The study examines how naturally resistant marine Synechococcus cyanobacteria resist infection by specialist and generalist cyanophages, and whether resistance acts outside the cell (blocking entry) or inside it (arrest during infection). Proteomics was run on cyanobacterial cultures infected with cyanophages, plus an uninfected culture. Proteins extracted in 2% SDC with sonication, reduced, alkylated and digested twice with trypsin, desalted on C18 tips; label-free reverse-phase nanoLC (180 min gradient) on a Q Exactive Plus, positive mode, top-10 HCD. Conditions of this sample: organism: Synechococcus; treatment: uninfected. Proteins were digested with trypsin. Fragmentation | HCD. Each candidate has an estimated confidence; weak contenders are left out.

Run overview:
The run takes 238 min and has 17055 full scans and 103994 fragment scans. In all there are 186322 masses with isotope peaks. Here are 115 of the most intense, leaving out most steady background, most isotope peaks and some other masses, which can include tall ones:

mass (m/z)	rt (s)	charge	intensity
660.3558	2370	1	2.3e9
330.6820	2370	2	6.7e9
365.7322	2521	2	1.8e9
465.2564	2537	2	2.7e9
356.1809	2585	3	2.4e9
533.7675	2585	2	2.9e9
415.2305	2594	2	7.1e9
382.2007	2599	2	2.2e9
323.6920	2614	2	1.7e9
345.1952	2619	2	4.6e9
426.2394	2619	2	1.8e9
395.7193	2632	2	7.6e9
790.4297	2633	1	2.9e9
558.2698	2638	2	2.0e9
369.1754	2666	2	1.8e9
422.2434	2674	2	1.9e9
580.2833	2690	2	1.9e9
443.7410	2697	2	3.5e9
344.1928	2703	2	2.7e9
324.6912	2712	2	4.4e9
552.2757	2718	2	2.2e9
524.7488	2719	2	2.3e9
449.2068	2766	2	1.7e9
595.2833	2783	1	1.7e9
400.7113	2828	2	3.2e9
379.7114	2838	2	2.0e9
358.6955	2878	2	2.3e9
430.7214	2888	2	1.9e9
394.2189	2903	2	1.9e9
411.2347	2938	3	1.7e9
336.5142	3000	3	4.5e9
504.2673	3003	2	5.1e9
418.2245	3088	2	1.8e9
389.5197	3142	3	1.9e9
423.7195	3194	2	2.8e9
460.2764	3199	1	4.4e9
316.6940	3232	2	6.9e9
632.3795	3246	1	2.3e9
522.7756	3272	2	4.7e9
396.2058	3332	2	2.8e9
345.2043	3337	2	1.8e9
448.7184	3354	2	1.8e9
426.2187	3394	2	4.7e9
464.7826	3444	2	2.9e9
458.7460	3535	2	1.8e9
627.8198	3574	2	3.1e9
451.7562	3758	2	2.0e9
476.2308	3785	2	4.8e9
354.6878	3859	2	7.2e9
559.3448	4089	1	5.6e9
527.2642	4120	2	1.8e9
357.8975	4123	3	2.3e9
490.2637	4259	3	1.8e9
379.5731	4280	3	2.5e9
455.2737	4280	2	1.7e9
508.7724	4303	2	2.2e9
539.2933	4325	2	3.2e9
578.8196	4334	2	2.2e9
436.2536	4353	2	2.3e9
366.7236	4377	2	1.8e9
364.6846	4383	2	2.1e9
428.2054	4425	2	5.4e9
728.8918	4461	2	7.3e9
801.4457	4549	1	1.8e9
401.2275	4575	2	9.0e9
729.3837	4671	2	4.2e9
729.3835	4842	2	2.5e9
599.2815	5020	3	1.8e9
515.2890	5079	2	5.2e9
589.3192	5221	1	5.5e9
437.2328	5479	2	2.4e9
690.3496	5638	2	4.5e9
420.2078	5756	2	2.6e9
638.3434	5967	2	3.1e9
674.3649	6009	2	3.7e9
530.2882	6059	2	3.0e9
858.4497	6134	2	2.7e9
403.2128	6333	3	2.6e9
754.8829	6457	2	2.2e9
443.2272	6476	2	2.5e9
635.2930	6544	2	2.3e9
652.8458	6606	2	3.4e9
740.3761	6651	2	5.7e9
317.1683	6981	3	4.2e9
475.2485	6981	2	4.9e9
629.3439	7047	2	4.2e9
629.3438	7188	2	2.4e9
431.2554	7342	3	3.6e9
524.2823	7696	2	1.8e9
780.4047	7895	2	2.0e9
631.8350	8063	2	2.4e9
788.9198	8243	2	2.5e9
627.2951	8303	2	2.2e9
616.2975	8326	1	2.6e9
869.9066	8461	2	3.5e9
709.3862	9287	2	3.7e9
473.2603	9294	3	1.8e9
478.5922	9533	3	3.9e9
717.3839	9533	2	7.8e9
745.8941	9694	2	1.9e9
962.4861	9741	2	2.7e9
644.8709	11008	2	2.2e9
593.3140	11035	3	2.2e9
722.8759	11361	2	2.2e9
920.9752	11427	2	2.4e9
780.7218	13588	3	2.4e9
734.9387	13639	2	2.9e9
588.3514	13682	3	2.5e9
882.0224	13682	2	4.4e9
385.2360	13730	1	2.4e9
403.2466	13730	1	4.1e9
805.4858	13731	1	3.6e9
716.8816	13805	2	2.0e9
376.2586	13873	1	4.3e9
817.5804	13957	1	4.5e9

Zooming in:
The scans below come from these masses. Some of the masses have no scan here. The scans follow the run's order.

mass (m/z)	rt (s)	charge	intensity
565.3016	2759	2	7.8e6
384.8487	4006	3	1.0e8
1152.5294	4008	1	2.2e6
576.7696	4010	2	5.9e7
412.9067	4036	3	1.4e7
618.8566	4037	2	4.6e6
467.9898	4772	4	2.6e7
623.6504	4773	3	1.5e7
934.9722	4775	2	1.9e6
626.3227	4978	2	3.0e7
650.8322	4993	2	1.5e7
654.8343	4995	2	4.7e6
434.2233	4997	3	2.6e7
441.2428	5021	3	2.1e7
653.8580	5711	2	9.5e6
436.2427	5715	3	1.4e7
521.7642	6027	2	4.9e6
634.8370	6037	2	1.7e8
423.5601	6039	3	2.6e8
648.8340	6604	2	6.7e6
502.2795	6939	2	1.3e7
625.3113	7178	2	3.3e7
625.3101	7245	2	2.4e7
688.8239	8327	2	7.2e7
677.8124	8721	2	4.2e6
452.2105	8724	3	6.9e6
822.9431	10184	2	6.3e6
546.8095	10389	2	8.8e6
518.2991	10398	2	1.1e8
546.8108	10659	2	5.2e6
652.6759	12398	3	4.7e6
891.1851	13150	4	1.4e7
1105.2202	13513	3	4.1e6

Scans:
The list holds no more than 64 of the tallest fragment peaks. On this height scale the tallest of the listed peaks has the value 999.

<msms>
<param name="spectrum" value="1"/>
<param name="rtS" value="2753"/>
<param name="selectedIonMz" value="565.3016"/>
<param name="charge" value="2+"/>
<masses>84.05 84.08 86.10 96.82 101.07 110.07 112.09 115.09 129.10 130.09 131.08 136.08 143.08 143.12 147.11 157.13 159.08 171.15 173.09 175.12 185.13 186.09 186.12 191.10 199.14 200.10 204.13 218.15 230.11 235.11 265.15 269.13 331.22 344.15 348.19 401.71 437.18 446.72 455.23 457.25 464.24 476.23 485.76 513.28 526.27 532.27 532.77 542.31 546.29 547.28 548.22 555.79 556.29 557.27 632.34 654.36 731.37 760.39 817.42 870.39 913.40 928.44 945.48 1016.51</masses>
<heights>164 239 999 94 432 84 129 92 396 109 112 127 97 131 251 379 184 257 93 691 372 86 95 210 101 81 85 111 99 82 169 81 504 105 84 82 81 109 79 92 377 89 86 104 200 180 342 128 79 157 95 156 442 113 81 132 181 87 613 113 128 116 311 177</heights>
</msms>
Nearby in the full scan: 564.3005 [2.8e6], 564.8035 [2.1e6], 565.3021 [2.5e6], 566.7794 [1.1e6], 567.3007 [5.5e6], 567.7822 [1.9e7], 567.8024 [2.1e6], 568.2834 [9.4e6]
Assignments: 84.05 immonium Q-NH3; 86.10 immonium L/I; 101.07 immonium Q; 112.09 immonium R-NH3; 157.13 a2; 173.09 y2-H2O; 185.13 b2; 191.10 y2; 464.24 y9-H2O^2+; 476.23 y5; 654.36 b6; 760.39 y7; 817.42 y8; 928.44 y9-NH3; 945.48 y9; 1016.51 y10
Leading candidate: IAQGQRPSTTA 0.99

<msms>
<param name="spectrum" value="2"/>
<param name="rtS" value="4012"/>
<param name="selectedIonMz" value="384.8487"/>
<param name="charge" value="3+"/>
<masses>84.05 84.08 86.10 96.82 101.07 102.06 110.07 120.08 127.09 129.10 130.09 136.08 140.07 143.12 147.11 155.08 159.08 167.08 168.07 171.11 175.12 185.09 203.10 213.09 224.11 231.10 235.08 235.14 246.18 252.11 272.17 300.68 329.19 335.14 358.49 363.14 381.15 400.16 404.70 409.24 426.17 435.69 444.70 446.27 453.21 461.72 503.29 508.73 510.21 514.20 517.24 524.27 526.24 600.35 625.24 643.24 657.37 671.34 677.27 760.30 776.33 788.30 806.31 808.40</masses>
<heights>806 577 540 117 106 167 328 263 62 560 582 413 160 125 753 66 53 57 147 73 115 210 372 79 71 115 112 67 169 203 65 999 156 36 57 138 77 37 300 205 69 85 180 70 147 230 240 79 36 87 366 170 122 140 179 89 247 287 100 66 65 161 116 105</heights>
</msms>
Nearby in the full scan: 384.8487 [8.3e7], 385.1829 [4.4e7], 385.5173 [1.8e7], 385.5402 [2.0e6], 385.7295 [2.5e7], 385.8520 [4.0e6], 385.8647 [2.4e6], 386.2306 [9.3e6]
Assignments: 84.05 immonium E-H2O; 84.08 immonium K-NH3; 102.06 immonium E; 110.07 immonium H; 120.08 immonium F; 129.10 y1-H2O; 130.09 y1-NH3; 136.08 immonium Y; 147.11 y1; 203.10 a2; 213.09 b2-H2O; 231.10 b2; 246.18 y2; 363.14 int(ENH-H2O); 381.15 int(ENH); 400.16 int(HFD); 404.70 y6^2+; 409.24 y3; 426.17 int(FDY); 453.21 y7-NH3^2+; 461.72 y7^2+; 514.20 int(NHFD); 517.24 y8-H2O^2+; 524.27 y4; 526.24 y8^2+; 671.34 y5; 808.40 y6
Leading candidate: TENHFDYVK 0.99

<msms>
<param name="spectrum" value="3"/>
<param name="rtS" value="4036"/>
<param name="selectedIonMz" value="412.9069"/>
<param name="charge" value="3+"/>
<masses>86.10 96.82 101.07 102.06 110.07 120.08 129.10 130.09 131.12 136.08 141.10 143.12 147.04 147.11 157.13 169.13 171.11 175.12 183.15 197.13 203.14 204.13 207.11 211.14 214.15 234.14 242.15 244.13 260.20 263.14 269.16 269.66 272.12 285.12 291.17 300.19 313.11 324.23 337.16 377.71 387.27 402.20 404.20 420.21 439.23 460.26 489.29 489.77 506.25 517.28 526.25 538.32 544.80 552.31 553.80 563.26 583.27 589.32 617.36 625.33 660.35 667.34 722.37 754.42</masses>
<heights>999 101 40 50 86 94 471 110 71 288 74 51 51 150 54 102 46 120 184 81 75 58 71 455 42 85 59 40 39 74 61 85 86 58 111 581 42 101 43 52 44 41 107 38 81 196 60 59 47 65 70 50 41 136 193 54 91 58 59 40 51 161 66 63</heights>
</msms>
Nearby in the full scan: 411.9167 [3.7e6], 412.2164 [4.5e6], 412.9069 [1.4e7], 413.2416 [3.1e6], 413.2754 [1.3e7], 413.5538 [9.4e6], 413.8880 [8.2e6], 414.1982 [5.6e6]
Assignments: 86.10 immonium L/I; 101.07 immonium Q; 110.07 immonium H; 129.10 y1-H2O; 130.09 y1-NH3; 147.11 y1; 214.15 a2; 242.15 b2; 260.20 y2; 377.71 y7^2+; 489.77 y9-NH3^2+; 553.80 y10-NH3^2+; 617.36 y6; 754.42 y7
Leading candidate: LQQIHSGNVLK 0.99

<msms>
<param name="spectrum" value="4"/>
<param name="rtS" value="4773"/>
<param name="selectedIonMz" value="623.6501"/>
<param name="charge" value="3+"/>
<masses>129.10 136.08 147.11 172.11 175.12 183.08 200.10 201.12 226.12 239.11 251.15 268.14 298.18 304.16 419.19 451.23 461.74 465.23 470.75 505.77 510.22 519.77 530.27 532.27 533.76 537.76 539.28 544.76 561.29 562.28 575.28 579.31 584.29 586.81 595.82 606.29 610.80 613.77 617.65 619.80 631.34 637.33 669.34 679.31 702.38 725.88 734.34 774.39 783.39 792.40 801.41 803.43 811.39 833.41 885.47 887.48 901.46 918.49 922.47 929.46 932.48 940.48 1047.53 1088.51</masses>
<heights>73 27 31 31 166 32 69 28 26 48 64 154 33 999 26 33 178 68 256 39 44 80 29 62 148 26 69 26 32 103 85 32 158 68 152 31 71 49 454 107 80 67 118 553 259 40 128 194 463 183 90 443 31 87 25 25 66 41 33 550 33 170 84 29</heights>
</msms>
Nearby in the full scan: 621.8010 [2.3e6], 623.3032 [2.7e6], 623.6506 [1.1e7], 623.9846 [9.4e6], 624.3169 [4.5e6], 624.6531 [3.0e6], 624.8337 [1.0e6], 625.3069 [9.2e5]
Assignments: 172.11 int(QA-CO); 175.12 y1; 200.10 int(QA); 226.12 int(PQ); 239.11 int(HT); 251.15 int(IH); 268.14 b2; 304.16 y2; 419.19 y3; 461.74 y8-H2O^2+; 465.23 b8^2+; 470.75 y8^2+; 530.27 y9-H2O^2+; 532.27 y4; 533.76 b9^2+; 539.28 y9^2+; 575.28 b10-H2O^2+; 584.29 b10^2+; 586.81 y10-H2O^2+; 595.82 y10^2+; 610.80 b11-H2O^2+; 617.65 parent-H2O^3+; 619.80 b11^2+; 631.34 y5; 669.34 b12^2+; 679.31 b6; 702.38 y6; 725.88 b13^2+; 774.39 b7-H2O; 783.39 b14^2+; 792.40 b7; 801.41 y14^2+; 803.43 y7; 901.46 a8; 922.47 y8-H2O; 929.46 b8; 940.48 y8
Leading candidate: [-17.0265]-QRPQADIHHTAVIDER 0.99

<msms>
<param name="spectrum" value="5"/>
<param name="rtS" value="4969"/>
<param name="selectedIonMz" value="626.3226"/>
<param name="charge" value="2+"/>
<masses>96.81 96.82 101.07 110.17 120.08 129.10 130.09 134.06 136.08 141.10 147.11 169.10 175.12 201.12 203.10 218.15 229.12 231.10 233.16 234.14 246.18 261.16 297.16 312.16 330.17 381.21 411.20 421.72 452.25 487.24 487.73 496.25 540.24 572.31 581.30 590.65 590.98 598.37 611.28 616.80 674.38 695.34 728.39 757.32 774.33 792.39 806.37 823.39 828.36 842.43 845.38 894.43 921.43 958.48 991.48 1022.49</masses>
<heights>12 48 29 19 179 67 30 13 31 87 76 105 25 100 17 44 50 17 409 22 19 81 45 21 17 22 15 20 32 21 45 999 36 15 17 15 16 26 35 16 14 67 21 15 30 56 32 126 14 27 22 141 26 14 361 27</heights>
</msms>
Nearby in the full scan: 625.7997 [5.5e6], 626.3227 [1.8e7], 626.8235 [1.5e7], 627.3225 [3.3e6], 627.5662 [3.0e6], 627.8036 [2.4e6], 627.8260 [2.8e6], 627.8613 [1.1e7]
Assignments: 101.07 immonium Q; 120.08 immonium F; 129.10 y1-H2O; 130.09 y1-NH3; 136.08 immonium Y; 141.10 int(PA-CO); 147.11 y1; 169.10 int(PA); 201.12 y2-NH3; 218.15 y2; 233.16 a2; 261.16 b2; 297.16 int(PAQ); 381.21 y3; 411.20 int(PAQN); 452.25 y4; 487.24 y9-H2O^2+; 487.73 y9-NH3^2+; 496.25 y9^2+; 540.24 int(PAQNE); 581.30 y5; 611.28 int(PAQNEA); 695.34 y6; 806.37 y7-NH3; 823.39 y7; 894.43 y8; 991.48 y9
Leading candidate: FIPAQNEAYAK 0.99

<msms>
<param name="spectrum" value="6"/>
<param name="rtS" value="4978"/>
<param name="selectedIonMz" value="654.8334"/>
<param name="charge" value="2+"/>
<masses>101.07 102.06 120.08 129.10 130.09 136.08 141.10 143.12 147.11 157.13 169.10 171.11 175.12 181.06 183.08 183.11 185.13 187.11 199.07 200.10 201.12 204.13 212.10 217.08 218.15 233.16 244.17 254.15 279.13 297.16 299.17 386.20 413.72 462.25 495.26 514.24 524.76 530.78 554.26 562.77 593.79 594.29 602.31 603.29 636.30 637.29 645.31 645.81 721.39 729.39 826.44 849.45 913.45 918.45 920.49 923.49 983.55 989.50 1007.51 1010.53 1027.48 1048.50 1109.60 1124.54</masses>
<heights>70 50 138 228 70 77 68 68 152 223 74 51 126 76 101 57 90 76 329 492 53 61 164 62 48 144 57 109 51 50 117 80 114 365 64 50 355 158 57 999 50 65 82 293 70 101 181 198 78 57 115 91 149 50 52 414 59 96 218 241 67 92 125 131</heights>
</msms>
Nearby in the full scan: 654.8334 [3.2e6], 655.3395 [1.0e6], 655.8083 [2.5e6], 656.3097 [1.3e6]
Assignments: 101.07 immonium Q; 120.08 immonium F; 129.10 y1-H2O; 130.09 y1-NH3; 136.08 immonium Y; 147.11 y1; 201.12 y2-NH3; 218.15 y2; 233.16 a2; 524.76 y9^2+; 1048.50 y9
Leading candidate: FIPAQNE[+57.0215]AYAK 0.35 or none of these 0.65

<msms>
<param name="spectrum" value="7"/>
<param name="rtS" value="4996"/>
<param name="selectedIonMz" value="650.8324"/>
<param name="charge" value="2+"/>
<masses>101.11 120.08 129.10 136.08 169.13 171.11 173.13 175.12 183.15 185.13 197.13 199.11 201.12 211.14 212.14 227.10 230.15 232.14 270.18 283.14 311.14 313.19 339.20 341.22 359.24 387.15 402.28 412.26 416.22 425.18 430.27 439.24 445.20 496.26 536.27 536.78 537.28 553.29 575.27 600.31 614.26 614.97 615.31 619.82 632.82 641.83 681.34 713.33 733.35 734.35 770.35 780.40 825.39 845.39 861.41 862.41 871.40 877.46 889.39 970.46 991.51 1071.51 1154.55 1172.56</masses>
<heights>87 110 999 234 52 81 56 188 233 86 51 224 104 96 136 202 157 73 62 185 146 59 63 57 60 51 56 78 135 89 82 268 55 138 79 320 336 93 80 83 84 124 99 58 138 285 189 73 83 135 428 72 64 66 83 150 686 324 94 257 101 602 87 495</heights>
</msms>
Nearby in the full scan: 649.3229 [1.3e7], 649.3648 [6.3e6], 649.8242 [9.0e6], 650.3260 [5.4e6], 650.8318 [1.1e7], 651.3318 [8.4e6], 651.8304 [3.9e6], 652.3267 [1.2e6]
Assignments: 101.11 a1; 120.08 immonium F; 175.12 y1; 212.14 b2-H2O; 230.15 b2; 313.19 b3-H2O; 412.26 b4-H2O; 614.26 y4; 641.83 parent-H2O^2+; 713.33 y5; 770.35 y6; 871.40 y7; 970.46 y8; 1071.51 y9; 1154.55 y10-H2O; 1172.56 y10
Leading candidate: KTTVTGVEM[+31.9898]FR 0.85 or none of these 0.15

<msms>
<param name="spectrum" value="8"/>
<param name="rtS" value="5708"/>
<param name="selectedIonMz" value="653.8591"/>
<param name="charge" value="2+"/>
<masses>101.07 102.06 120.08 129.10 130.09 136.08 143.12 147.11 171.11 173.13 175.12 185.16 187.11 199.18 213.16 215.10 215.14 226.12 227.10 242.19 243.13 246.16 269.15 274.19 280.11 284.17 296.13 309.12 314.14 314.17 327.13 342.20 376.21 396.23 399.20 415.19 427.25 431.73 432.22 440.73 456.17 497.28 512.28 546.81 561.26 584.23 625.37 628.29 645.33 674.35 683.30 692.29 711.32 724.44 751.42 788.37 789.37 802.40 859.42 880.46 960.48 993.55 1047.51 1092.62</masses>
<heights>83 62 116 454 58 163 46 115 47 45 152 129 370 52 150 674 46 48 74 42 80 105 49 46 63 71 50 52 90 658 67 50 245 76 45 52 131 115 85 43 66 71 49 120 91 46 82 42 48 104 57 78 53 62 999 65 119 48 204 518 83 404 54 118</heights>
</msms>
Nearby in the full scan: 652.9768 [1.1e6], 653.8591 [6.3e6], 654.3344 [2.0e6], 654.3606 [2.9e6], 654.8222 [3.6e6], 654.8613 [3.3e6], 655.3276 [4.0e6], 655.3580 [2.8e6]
Assignments: 101.07 immonium Q; 102.06 immonium E; 175.12 y1; 185.16 int(VI-CO); 187.11 a2; 213.16 int(VI); 215.10 b2; 215.14 int(IE-CO); 226.12 int(PQ); 227.10 int(EP); 243.13 int(IE); 314.17 b3; 342.20 int(VIE); 376.21 y6^2+; 427.25 b4; 431.73 y7-H2O^2+; 432.22 y7-NH3^2+; 440.73 y7^2+; 497.28 y8^2+; 546.81 y9^2+; 751.42 y6; 880.46 y7; 993.55 y8; 1092.62 y9
Leading candidate: DVVIEPQTHLR 0.99

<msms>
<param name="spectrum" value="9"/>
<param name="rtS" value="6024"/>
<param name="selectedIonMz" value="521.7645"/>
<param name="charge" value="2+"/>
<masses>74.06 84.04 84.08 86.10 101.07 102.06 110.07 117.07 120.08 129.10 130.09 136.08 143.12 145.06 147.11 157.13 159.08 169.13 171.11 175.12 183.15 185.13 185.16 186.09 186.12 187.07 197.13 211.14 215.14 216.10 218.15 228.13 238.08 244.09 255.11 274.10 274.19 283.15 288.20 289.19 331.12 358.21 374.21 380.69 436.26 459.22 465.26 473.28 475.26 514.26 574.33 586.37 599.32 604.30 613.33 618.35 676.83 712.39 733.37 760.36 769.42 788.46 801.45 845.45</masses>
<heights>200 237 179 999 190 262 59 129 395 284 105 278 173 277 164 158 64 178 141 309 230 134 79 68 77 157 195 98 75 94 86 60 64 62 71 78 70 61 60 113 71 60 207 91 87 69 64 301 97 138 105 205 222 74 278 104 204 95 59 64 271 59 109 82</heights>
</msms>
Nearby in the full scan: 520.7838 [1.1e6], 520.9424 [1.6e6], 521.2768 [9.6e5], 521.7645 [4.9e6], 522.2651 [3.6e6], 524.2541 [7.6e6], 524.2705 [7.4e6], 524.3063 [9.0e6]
Assignments: 84.04 immonium E-H2O; 84.08 immonium K-NH3; 86.10 immonium L/I; 102.06 immonium E; 117.07 a2; 120.08 immonium F; 129.10 y1-H2O; 130.09 y1-NH3; 136.08 immonium Y; 145.06 b2; 147.11 y1; 218.15 y2; 244.09 int(GEG); 274.10 b3; 289.19 y3; 331.12 b4; 436.26 y4; 599.32 y5; 769.42 y7
Leading candidate: SGEGIYFAAK 0.99

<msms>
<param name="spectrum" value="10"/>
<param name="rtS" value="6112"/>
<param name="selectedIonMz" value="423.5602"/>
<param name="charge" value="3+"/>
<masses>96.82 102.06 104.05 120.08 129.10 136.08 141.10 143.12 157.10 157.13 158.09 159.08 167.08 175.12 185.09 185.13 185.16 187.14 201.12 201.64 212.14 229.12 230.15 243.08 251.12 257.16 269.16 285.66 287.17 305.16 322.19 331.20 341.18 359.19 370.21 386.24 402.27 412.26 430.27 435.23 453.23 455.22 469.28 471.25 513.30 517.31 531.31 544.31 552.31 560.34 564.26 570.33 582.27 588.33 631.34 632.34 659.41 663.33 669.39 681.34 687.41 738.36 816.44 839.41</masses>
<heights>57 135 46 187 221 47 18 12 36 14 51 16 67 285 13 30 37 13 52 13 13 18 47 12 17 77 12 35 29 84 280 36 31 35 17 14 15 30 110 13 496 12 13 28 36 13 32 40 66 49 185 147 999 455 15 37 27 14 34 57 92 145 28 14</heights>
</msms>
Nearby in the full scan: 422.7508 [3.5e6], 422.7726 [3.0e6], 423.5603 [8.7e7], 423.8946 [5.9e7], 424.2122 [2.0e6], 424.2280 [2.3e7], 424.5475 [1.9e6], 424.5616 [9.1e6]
Relative to scan 7, this peptide measures about 31.99 Da lighter. Recurring here: scan 7's b2 and y1. Shifted by that mass: that scan's y4 to 582.27, y5 to 681.34, y6 to 738.36, y7 to 839.41.
Assignments: 102.06 immonium E; 104.05 immonium M; 120.08 immonium F; 157.10 b3-H2O^2+; 158.09 y1-NH3; 159.08 int(TG); 175.12 y1; 201.12 int(TV); 212.14 b2-H2O; 229.12 int(VE); 230.15 b2; 257.16 b5-H2O^2+; 285.66 b6-H2O^2+; 305.16 y2-NH3; 322.19 y2; 331.20 b3; 359.19 int(TVTG); 402.27 a4; 412.26 b4-H2O; 430.27 b4; 453.23 y3; 513.30 b5-H2O; 531.31 b5; 560.34 a6; 564.26 y4-H2O; 570.33 b6-H2O; 582.27 y4; 588.33 b6; 659.41 a7; 663.33 y5-H2O; 669.39 b7-H2O; 681.34 y5; 687.41 b7; 738.36 y6; 816.44 b8; 839.41 y7
Leading candidate: KTTVTGVEMFR 0.99

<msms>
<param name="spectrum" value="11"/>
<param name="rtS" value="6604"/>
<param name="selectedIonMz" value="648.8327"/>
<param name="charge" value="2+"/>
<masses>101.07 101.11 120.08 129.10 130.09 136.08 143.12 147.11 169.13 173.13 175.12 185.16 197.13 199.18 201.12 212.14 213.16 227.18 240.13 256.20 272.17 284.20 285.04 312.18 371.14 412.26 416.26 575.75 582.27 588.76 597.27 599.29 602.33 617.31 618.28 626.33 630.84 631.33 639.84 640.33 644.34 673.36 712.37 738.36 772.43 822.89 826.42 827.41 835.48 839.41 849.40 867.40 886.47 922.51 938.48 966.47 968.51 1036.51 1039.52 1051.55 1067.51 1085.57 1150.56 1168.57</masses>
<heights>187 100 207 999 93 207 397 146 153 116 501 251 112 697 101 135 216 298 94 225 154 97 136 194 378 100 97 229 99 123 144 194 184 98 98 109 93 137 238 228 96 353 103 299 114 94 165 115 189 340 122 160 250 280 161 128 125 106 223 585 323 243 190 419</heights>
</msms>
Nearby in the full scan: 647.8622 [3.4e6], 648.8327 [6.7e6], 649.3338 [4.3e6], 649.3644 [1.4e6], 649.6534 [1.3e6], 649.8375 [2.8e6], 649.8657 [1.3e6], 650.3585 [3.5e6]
Against scan 10, this peptide measures about 27.99 Da heavier. The peaks in common include scan 10's y1, y4 and y6. Moved by the same mass: that scan's y7 to 867.40.
Assignments: 101.11 a1; 120.08 immonium F; 175.12 y1; 212.14 b2-H2O; 412.26 b4-H2O; 582.27 y4; 640.33 parent-NH3^2+; 738.36 y6; 827.41 b8-NH3; 849.40 y7-H2O; 867.40 y7; 966.47 y8; 1150.56 y10-H2O; 1168.57 y10
Leading candidate: KTTVT[+27.9949]GVEMFR 0.55 or KT[+27.9949]TVTGVEMFR 0.25 or KTT[+27.9949]VTGVEMFR 0.05
Too few site-determining ions to place the modification firmly.

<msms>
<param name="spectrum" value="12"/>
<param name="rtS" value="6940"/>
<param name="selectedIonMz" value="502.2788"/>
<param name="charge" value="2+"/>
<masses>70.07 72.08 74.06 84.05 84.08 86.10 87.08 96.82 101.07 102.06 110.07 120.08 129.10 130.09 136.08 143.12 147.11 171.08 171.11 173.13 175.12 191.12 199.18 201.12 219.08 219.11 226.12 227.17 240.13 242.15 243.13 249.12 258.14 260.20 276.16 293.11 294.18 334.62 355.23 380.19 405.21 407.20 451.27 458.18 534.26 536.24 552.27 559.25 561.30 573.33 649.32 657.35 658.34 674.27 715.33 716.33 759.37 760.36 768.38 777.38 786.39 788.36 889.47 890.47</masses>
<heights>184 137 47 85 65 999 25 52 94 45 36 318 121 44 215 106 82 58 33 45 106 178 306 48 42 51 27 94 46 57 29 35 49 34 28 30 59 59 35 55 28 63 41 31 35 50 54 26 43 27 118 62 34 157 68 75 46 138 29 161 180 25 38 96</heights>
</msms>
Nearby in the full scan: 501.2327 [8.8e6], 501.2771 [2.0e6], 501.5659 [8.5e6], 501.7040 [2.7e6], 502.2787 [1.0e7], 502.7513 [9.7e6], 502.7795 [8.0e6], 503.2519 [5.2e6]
Assignments: 84.05 immonium E-H2O; 84.08 immonium K-NH3; 86.10 immonium L/I; 101.07 immonium Q; 102.06 immonium E; 129.10 y1-H2O; 130.09 y1-NH3; 147.11 y1; 199.18 a2; 227.17 b2; 242.15 int(LQ); 243.13 int(LE); 258.14 y2-H2O; 355.23 b3; 380.19 y6-H2O^2+; 407.20 y3; 536.24 y4; 649.32 y5; 759.37 y6-H2O; 760.36 y6-NH3; 777.38 y6; 890.47 y7
Leading candidate: ILQLEMEK 0.99

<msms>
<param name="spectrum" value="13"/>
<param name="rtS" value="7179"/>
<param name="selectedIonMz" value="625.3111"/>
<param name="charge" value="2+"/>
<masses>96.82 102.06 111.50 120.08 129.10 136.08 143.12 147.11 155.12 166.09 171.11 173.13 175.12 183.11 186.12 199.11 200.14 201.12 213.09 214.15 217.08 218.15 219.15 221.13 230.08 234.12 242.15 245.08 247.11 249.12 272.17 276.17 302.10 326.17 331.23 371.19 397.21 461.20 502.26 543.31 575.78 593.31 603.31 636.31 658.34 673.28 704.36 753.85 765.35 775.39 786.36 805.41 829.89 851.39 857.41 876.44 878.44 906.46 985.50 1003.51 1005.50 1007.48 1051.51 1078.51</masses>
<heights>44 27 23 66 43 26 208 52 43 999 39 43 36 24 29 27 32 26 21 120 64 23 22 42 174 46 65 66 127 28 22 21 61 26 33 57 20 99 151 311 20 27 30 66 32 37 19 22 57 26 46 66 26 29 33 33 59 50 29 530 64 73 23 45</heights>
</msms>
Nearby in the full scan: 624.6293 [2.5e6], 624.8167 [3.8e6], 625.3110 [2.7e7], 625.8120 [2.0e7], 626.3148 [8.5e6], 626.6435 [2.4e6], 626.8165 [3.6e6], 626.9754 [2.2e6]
Assignments: 120.08 immonium F; 129.10 y1-H2O; 147.11 y1; 183.11 b2-CH4SO; 200.14 y2-H2O; 201.12 y2-NH3; 218.15 y2; 247.11 b2; 326.17 int(PDI); 331.23 y3; 397.21 int(PDIA); 461.20 int(PTFD); 502.26 y9^2+; 543.31 y5; 575.78 y10^2+; 593.31 parent-CH4SO^2+; 658.34 y6; 673.28 int(PTFDPD); 805.41 y7; 906.46 y8; 985.50 y9-H2O; 1003.51 y9
Leading candidate: VM[+15.9949]PTFDPDIAK 0.99

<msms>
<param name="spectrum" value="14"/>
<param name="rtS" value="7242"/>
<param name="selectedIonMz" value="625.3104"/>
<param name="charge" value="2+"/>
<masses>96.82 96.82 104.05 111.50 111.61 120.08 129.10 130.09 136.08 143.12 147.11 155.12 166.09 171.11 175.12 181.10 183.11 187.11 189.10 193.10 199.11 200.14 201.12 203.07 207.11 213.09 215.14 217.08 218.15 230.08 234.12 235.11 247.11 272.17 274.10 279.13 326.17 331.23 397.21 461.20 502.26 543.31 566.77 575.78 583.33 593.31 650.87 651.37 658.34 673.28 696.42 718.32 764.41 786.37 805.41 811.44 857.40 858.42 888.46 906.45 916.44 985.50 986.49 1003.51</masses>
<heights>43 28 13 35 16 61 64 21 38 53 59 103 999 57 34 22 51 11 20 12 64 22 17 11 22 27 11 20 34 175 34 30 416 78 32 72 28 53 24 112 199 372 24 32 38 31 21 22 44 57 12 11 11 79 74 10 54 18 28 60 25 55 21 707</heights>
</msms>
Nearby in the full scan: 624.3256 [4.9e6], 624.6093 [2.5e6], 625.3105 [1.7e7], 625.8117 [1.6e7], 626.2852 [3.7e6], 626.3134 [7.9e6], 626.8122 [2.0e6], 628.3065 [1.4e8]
Same precursor as scan 13. Shared peaks include that scan's y3, y5, y6, y7, y8, y9, y9^2+ and y10^2+.
Assignments: 104.05 immonium M; 120.08 immonium F; 129.10 y1-H2O; 130.09 y1-NH3; 147.11 y1; 171.11 int(PT-CO); 181.10 int(PT-H2O); 183.11 b2-CH4SO; 199.11 int(PT); 200.14 y2-H2O; 201.12 y2-NH3; 213.09 int(DP); 218.15 y2; 247.11 b2; 326.17 int(PDI); 331.23 y3; 397.21 int(PDIA); 461.20 int(PTFD); 502.26 y9^2+; 543.31 y5; 566.77 y10-H2O^2+; 575.78 y10^2+; 593.31 parent-CH4SO^2+; 658.34 y6; 673.28 int(PTFDPD); 805.41 y7; 906.45 y8; 985.50 y9-H2O; 986.49 y9-NH3; 1003.51 y9
Leading candidate: VM[+15.9949]PTFDPDIAK 0.99

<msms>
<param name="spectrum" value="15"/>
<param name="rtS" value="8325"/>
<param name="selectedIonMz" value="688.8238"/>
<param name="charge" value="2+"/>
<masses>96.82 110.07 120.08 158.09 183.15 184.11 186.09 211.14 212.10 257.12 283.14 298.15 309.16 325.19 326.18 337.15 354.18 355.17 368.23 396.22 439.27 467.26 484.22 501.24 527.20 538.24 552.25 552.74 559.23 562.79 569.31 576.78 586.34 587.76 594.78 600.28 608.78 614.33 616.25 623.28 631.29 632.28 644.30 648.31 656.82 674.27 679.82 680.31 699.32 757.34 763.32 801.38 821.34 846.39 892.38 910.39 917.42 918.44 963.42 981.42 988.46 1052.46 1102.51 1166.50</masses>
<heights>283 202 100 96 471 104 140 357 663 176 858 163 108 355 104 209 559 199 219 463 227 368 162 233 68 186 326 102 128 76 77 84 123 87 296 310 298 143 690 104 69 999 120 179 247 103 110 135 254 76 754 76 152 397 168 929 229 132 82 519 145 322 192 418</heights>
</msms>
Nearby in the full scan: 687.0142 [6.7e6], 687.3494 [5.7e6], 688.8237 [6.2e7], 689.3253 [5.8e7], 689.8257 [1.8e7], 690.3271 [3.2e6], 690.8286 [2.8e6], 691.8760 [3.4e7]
Assignments: 110.07 immonium H; 120.08 immonium F; 158.09 int(NA-CO); 183.15 a2; 184.11 int(PN-CO); 186.09 int(NA); 211.14 b2; 212.10 int(PN); 257.12 int(NAA); 283.14 int(PNA); 298.15 y3; 325.19 b3; 354.18 int(PNAA); 355.17 y4; 368.23 a4; 396.22 b4; 439.27 a5; 467.26 b5; 501.24 int(PNAAF); 559.23 y6; 600.28 y13-CH4SO^2+; 608.78 b12^2+; 614.33 b6; 616.25 y7; 632.28 y13^2+; 644.30 b13^2+; 648.31 int(PNAAFF); 656.82 parent-CH4SO^2+; 679.82 parent-H2O^2+; 680.31 parent-NH3^2+; 699.32 y8-CH4SO; 763.32 y8; 846.39 y9-CH4SO; 910.39 y9; 981.42 y10; 988.46 y11-CH4SO; 1052.46 y11; 1102.51 y12-CH4SO; 1166.50 y12
Leading candidate: LPNAAFFGGM[+15.9949]GHAA 0.99

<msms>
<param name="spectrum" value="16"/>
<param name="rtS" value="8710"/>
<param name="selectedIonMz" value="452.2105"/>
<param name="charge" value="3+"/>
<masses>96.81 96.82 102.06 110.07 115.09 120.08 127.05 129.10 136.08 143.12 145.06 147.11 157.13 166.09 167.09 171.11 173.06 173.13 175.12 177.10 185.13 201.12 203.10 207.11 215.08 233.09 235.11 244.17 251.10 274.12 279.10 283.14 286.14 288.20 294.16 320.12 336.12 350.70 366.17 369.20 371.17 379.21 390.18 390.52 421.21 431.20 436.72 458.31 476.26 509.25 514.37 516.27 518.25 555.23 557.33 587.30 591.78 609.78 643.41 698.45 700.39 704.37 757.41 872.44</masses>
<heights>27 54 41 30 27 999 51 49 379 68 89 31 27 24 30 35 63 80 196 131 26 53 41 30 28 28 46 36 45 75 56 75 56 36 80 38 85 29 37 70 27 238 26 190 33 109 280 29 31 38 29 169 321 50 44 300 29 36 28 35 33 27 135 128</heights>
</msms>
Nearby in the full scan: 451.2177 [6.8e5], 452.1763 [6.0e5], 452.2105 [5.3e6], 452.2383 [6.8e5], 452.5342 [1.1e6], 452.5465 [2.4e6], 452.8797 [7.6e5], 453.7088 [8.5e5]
Assignments: 110.07 immonium H; 120.08 immonium F; 136.08 immonium Y; 143.12 int(GL-CO); 145.06 a2; 157.13 int(LA-CO); 171.11 int(GL); 173.06 b2; 175.12 y1; 185.13 int(LA); 251.10 int(YD-CO); 279.10 int(YD); 286.14 int(DGL); 294.16 y4^2+; 320.12 b3; 336.12 int(YDG); 350.70 y5^2+; 369.20 y2; 379.21 y6^2+; 436.72 y7^2+; 509.25 y8-H2O^2+; 516.27 y3; 518.25 y8^2+; 587.30 y4; 591.78 y9^2+; 700.39 y5; 757.41 y6; 872.44 y7
Leading candidate: DGFYDGLAFH[+57.0215]R 0.90

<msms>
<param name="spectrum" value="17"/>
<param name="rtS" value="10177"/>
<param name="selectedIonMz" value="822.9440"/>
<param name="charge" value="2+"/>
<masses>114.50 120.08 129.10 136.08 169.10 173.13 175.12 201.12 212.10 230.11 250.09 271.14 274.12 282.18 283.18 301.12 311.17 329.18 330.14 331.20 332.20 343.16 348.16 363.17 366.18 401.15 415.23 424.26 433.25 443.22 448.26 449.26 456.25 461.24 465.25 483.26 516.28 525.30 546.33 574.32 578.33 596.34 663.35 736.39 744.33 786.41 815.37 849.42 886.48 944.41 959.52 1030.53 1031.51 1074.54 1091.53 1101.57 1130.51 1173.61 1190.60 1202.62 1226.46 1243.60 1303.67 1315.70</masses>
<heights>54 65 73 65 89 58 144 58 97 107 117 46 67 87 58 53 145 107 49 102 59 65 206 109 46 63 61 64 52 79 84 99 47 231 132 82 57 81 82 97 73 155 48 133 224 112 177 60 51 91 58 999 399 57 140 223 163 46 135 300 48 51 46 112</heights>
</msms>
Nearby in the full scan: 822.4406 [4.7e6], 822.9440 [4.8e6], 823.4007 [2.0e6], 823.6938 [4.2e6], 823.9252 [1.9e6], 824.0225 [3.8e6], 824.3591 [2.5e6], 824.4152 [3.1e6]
Assignments: 120.08 immonium F; 175.12 y1; 212.10 b3-H2O; 230.11 b3; 311.17 b4-H2O; 329.18 b4; 415.23 int(FPLG); 424.26 b5-H2O; 525.30 b6-H2O; 596.34 b7-H2O; 786.41 y8; 1030.53 y10; 1101.57 y11; 1202.62 y12; 1315.70 y13
Leading candidate: GATVLTAPFPLGAEGSR selected as M+1 0.90

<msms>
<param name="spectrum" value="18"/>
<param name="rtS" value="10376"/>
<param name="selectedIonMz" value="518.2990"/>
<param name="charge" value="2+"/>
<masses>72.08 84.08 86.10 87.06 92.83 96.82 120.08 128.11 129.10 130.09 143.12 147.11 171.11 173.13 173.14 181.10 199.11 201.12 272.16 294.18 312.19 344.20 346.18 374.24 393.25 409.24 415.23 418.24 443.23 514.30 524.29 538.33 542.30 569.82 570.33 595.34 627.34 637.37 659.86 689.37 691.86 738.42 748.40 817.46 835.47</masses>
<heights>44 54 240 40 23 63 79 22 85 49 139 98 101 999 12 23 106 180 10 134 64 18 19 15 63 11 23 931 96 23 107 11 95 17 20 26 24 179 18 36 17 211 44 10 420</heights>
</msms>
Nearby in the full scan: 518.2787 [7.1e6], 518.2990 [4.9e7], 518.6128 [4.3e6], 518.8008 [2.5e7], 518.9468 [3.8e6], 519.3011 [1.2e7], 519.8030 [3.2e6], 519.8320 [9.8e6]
Assignments: 72.08 immonium V; 84.08 immonium K-NH3; 86.10 immonium L/I; 120.08 immonium F; 129.10 y1-H2O; 130.09 y1-NH3; 147.11 y1; 171.11 int(PT-CO); 173.13 a2; 181.10 int(PT-H2O); 199.11 int(PT); 201.12 b2; 294.18 y2; 312.19 int(IPT); 344.20 int(LMV); 346.18 int(TLM); 393.25 y3; 409.24 y7-H2O^2+; 418.24 y7^2+; 443.23 int(PTLM); 524.29 y4; 542.30 int(PTLMV); 637.37 y5; 689.37 int(PTLMVF); 738.42 y6; 817.46 y7-H2O; 835.47 y7
Leading candidate: SIPTLMVFK 0.99

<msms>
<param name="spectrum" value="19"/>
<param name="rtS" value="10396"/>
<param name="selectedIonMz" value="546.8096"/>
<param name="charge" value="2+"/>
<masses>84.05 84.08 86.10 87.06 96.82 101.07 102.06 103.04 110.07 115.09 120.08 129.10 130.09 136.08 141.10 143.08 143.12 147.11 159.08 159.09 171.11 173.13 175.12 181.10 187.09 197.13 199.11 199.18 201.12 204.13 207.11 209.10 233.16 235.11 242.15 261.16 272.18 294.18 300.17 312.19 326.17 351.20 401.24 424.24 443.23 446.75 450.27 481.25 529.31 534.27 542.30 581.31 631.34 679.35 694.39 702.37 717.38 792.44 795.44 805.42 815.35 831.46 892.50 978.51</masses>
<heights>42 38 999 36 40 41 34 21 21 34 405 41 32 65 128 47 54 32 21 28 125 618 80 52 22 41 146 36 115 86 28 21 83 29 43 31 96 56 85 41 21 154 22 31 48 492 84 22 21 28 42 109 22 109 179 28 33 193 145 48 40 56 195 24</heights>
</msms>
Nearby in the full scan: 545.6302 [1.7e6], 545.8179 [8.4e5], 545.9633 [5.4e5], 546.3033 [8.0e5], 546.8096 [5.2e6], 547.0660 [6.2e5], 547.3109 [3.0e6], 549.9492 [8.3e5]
Assignments: 84.08 immonium K-NH3; 86.10 immonium L/I; 120.08 immonium F; 129.10 y1-H2O; 130.09 y1-NH3; 147.11 y1; 171.11 int(PT-CO); 173.13 a2; 181.10 int(PT-H2O); 199.11 int(PT); 201.12 b2; 294.18 y2; 312.19 int(IPT); 446.75 y7^2+; 581.31 y4; 694.39 y5; 795.44 y6; 892.50 y7
Leading candidate: SIPTLM[+57.0215]VFK 0.25 or none of these 0.75

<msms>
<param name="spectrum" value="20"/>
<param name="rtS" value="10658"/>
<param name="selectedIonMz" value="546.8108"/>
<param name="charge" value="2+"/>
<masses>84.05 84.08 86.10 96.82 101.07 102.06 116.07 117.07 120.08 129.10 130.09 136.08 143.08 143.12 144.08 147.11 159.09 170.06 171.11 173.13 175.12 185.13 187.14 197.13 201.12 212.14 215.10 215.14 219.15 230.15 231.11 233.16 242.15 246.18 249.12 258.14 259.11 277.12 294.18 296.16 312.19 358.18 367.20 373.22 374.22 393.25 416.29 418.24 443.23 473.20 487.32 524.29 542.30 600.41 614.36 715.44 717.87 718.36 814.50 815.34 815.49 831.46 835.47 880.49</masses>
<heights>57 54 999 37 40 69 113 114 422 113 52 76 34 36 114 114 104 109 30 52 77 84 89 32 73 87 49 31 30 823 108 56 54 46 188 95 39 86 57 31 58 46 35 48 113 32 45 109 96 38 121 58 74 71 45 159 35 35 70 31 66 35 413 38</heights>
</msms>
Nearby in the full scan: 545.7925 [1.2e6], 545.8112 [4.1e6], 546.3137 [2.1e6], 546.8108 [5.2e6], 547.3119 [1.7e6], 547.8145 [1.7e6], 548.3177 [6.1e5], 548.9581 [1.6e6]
Against scan 18, the neutral mass is about 57.02 Da heavier. Recurring here: scan 18's y1, y2, y3, y4, y7 and y7^2+. Shifted by that mass: scan 18's b2 to 258.14.
Assignments: 84.08 immonium K-NH3; 86.10 immonium L/I; 117.07 a1; 120.08 immonium F; 129.10 y1-H2O; 130.09 y1-NH3; 147.11 y1; 187.14 int(TL-CO); 197.13 int(TL-H2O); 215.14 int(TL); 230.15 a2; 258.14 b2; 294.18 y2; 312.19 int(IPT); 393.25 y3; 418.24 y7^2+; 443.23 int(PTLM); 524.29 y4; 542.30 int(PTLMV); 835.47 y7
Leading candidate: [+57.0215]-SIPTLMVFK 0.60 or none of these 0.40

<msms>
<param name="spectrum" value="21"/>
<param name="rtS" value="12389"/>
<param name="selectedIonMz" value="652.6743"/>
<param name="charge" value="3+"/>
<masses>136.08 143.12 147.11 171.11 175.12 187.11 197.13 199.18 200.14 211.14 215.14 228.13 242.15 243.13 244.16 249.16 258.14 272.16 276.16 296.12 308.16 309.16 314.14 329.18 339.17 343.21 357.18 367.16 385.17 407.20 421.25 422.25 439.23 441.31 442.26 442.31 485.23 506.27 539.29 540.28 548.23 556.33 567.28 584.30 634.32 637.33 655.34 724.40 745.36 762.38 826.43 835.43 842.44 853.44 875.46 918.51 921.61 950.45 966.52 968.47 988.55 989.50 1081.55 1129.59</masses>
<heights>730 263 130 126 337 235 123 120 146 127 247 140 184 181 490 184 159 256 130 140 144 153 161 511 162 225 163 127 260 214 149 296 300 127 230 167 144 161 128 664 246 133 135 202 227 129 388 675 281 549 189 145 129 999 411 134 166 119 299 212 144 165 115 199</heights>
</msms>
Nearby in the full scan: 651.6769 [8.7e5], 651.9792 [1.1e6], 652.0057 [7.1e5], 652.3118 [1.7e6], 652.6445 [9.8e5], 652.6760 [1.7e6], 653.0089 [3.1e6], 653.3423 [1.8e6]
Assignments: 147.11 y1; 200.14 a2; 228.13 b2; 258.14 y2-H2O; 296.12 int(PSE-H2O); 314.14 int(PSE); 339.17 b3-NH3; 357.18 int(VQE); 385.17 int(APSE); 407.20 y3; 485.23 b4; 506.27 y4; 567.28 b5-NH3; 584.30 b5; 634.32 y5; 637.33 b6-H2O; 655.34 b6; 745.36 y6-NH3; 762.38 y6; 875.46 y7; 950.45 b9-H2O; 968.47 b9; 988.55 y8; 1081.55 b10
Leading candidate: QVQEVAPSELIQQVMEK 0.99

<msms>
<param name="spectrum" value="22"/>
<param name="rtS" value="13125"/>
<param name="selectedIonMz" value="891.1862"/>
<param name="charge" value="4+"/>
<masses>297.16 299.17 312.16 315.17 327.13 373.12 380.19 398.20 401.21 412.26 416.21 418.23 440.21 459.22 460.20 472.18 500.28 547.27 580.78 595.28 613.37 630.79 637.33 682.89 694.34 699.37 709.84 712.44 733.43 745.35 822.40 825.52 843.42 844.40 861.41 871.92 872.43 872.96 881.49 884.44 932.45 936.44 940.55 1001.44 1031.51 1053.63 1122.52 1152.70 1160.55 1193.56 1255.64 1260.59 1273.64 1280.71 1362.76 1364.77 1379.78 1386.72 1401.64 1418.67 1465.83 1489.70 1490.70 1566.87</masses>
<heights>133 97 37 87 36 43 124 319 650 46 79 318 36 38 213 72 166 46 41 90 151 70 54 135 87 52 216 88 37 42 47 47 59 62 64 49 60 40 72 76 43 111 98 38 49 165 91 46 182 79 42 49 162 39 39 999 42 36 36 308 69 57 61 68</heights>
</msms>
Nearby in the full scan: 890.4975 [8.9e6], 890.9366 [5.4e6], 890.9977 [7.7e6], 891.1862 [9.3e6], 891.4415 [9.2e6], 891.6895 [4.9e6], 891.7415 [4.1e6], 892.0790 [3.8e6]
Assignments: -
Leading candidate: no reliable match
Some peaks fit a peptide that may have been co-isolated: VNTTPDVLDLVLVPER (2+, m/z 890.50): 315.17 b3; 401.21 y3; 416.21 b4; 500.28 y4; 613.37 y5; 712.44 y6; 825.52 y7; 940.55 y8; 1053.63 y9; 1152.70 y10; 1280.71 b12; 1364.77 y12; 1379.78 b13; 1465.83 y13; 1566.87 y14

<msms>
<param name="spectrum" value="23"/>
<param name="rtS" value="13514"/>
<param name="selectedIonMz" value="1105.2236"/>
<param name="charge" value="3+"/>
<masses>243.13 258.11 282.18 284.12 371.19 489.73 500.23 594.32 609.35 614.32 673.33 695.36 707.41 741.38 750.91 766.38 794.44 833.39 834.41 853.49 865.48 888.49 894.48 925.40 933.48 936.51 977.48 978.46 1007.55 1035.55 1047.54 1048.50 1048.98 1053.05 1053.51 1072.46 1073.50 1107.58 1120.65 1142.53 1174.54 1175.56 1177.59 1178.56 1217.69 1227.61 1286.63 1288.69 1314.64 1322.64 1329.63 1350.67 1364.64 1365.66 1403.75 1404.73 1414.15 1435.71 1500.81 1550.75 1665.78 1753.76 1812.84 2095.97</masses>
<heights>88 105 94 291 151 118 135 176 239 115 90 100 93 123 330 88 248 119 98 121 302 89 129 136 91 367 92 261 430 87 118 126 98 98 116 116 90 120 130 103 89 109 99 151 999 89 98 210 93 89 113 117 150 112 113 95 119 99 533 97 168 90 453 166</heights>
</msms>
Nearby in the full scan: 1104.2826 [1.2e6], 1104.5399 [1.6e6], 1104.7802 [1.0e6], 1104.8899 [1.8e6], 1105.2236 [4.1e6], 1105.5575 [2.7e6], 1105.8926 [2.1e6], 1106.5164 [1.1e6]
Assignments: 243.13 b2; 258.11 int(EQ); 282.18 int(API); 284.12 int(PDA); 371.19 b3; 500.23 b4; 594.32 y5; 609.35 y12^2+; 695.36 int(PAHELF); 707.41 y6; 741.38 b7; 750.91 y15^2+; 794.44 y7; 833.39 b15^2+; 865.48 y8; 936.51 y9; 1007.55 y10; 1048.50 b19^2+; 1120.65 y11; 1175.56 b11; 1217.69 y12; 1286.63 y24^2+; 1350.67 y26^2+; 1403.75 y14; 1435.71 b13; 1500.81 y15; 1550.75 b14; 1665.78 b15; 1812.84 b16; 2095.97 b19
Leading candidate: IEQELGAPAHELFDDFPDAPIAAASLGQVYK selected as M+1 0.98

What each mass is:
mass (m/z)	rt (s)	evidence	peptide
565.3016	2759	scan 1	IAQGQRPSTTA
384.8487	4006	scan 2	TENHFDYVK
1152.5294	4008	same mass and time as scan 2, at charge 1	TENHFDYVK
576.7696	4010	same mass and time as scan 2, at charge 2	TENHFDYVK
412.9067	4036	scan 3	LQQIHSGNVLK
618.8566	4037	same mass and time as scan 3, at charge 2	LQQIHSGNVLK
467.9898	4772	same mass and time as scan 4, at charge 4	[-17.0265]-QRPQADIHHTAVIDER
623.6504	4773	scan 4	[-17.0265]-QRPQADIHHTAVIDER
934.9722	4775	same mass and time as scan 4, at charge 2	[-17.0265]-QRPQADIHHTAVIDER
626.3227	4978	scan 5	FIPAQNEAYAK
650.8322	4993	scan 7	KTTVTGVEM[+31.9898]FR
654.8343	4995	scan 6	FIPAQNE[+57.0215]AYAK (only a guess)
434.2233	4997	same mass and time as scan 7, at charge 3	KTTVTGVEM[+31.9898]FR
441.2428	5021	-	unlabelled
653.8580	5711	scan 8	DVVIEPQTHLR
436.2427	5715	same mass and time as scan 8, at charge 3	DVVIEPQTHLR
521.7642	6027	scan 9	SGEGIYFAAK
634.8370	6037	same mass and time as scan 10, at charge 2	KTTVTGVEMFR
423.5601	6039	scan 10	KTTVTGVEMFR
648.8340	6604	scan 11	KTTVT[+27.9949]GVEMFR (site uncertain)
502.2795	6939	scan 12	ILQLEMEK
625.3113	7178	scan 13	VM[+15.9949]PTFDPDIAK
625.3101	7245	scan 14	VM[+15.9949]PTFDPDIAK
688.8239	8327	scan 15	LPNAAFFGGM[+15.9949]GHAA
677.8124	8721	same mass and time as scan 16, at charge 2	DGFYDGLAFH[+57.0215]R
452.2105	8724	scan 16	DGFYDGLAFH[+57.0215]R
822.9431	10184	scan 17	GATVLTAPFPLGAEGSR selected as M+1
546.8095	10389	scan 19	SIPTLM[+57.0215]VFK (only a guess)
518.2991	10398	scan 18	SIPTLMVFK
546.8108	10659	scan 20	[+57.0215]-SIPTLMVFK (uncertain)
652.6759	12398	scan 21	QVQEVAPSELIQQVMEK
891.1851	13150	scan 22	unlabelled
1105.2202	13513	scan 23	IEQELGAPAHELFDDFPDAPIAAASLGQVYK selected as M+1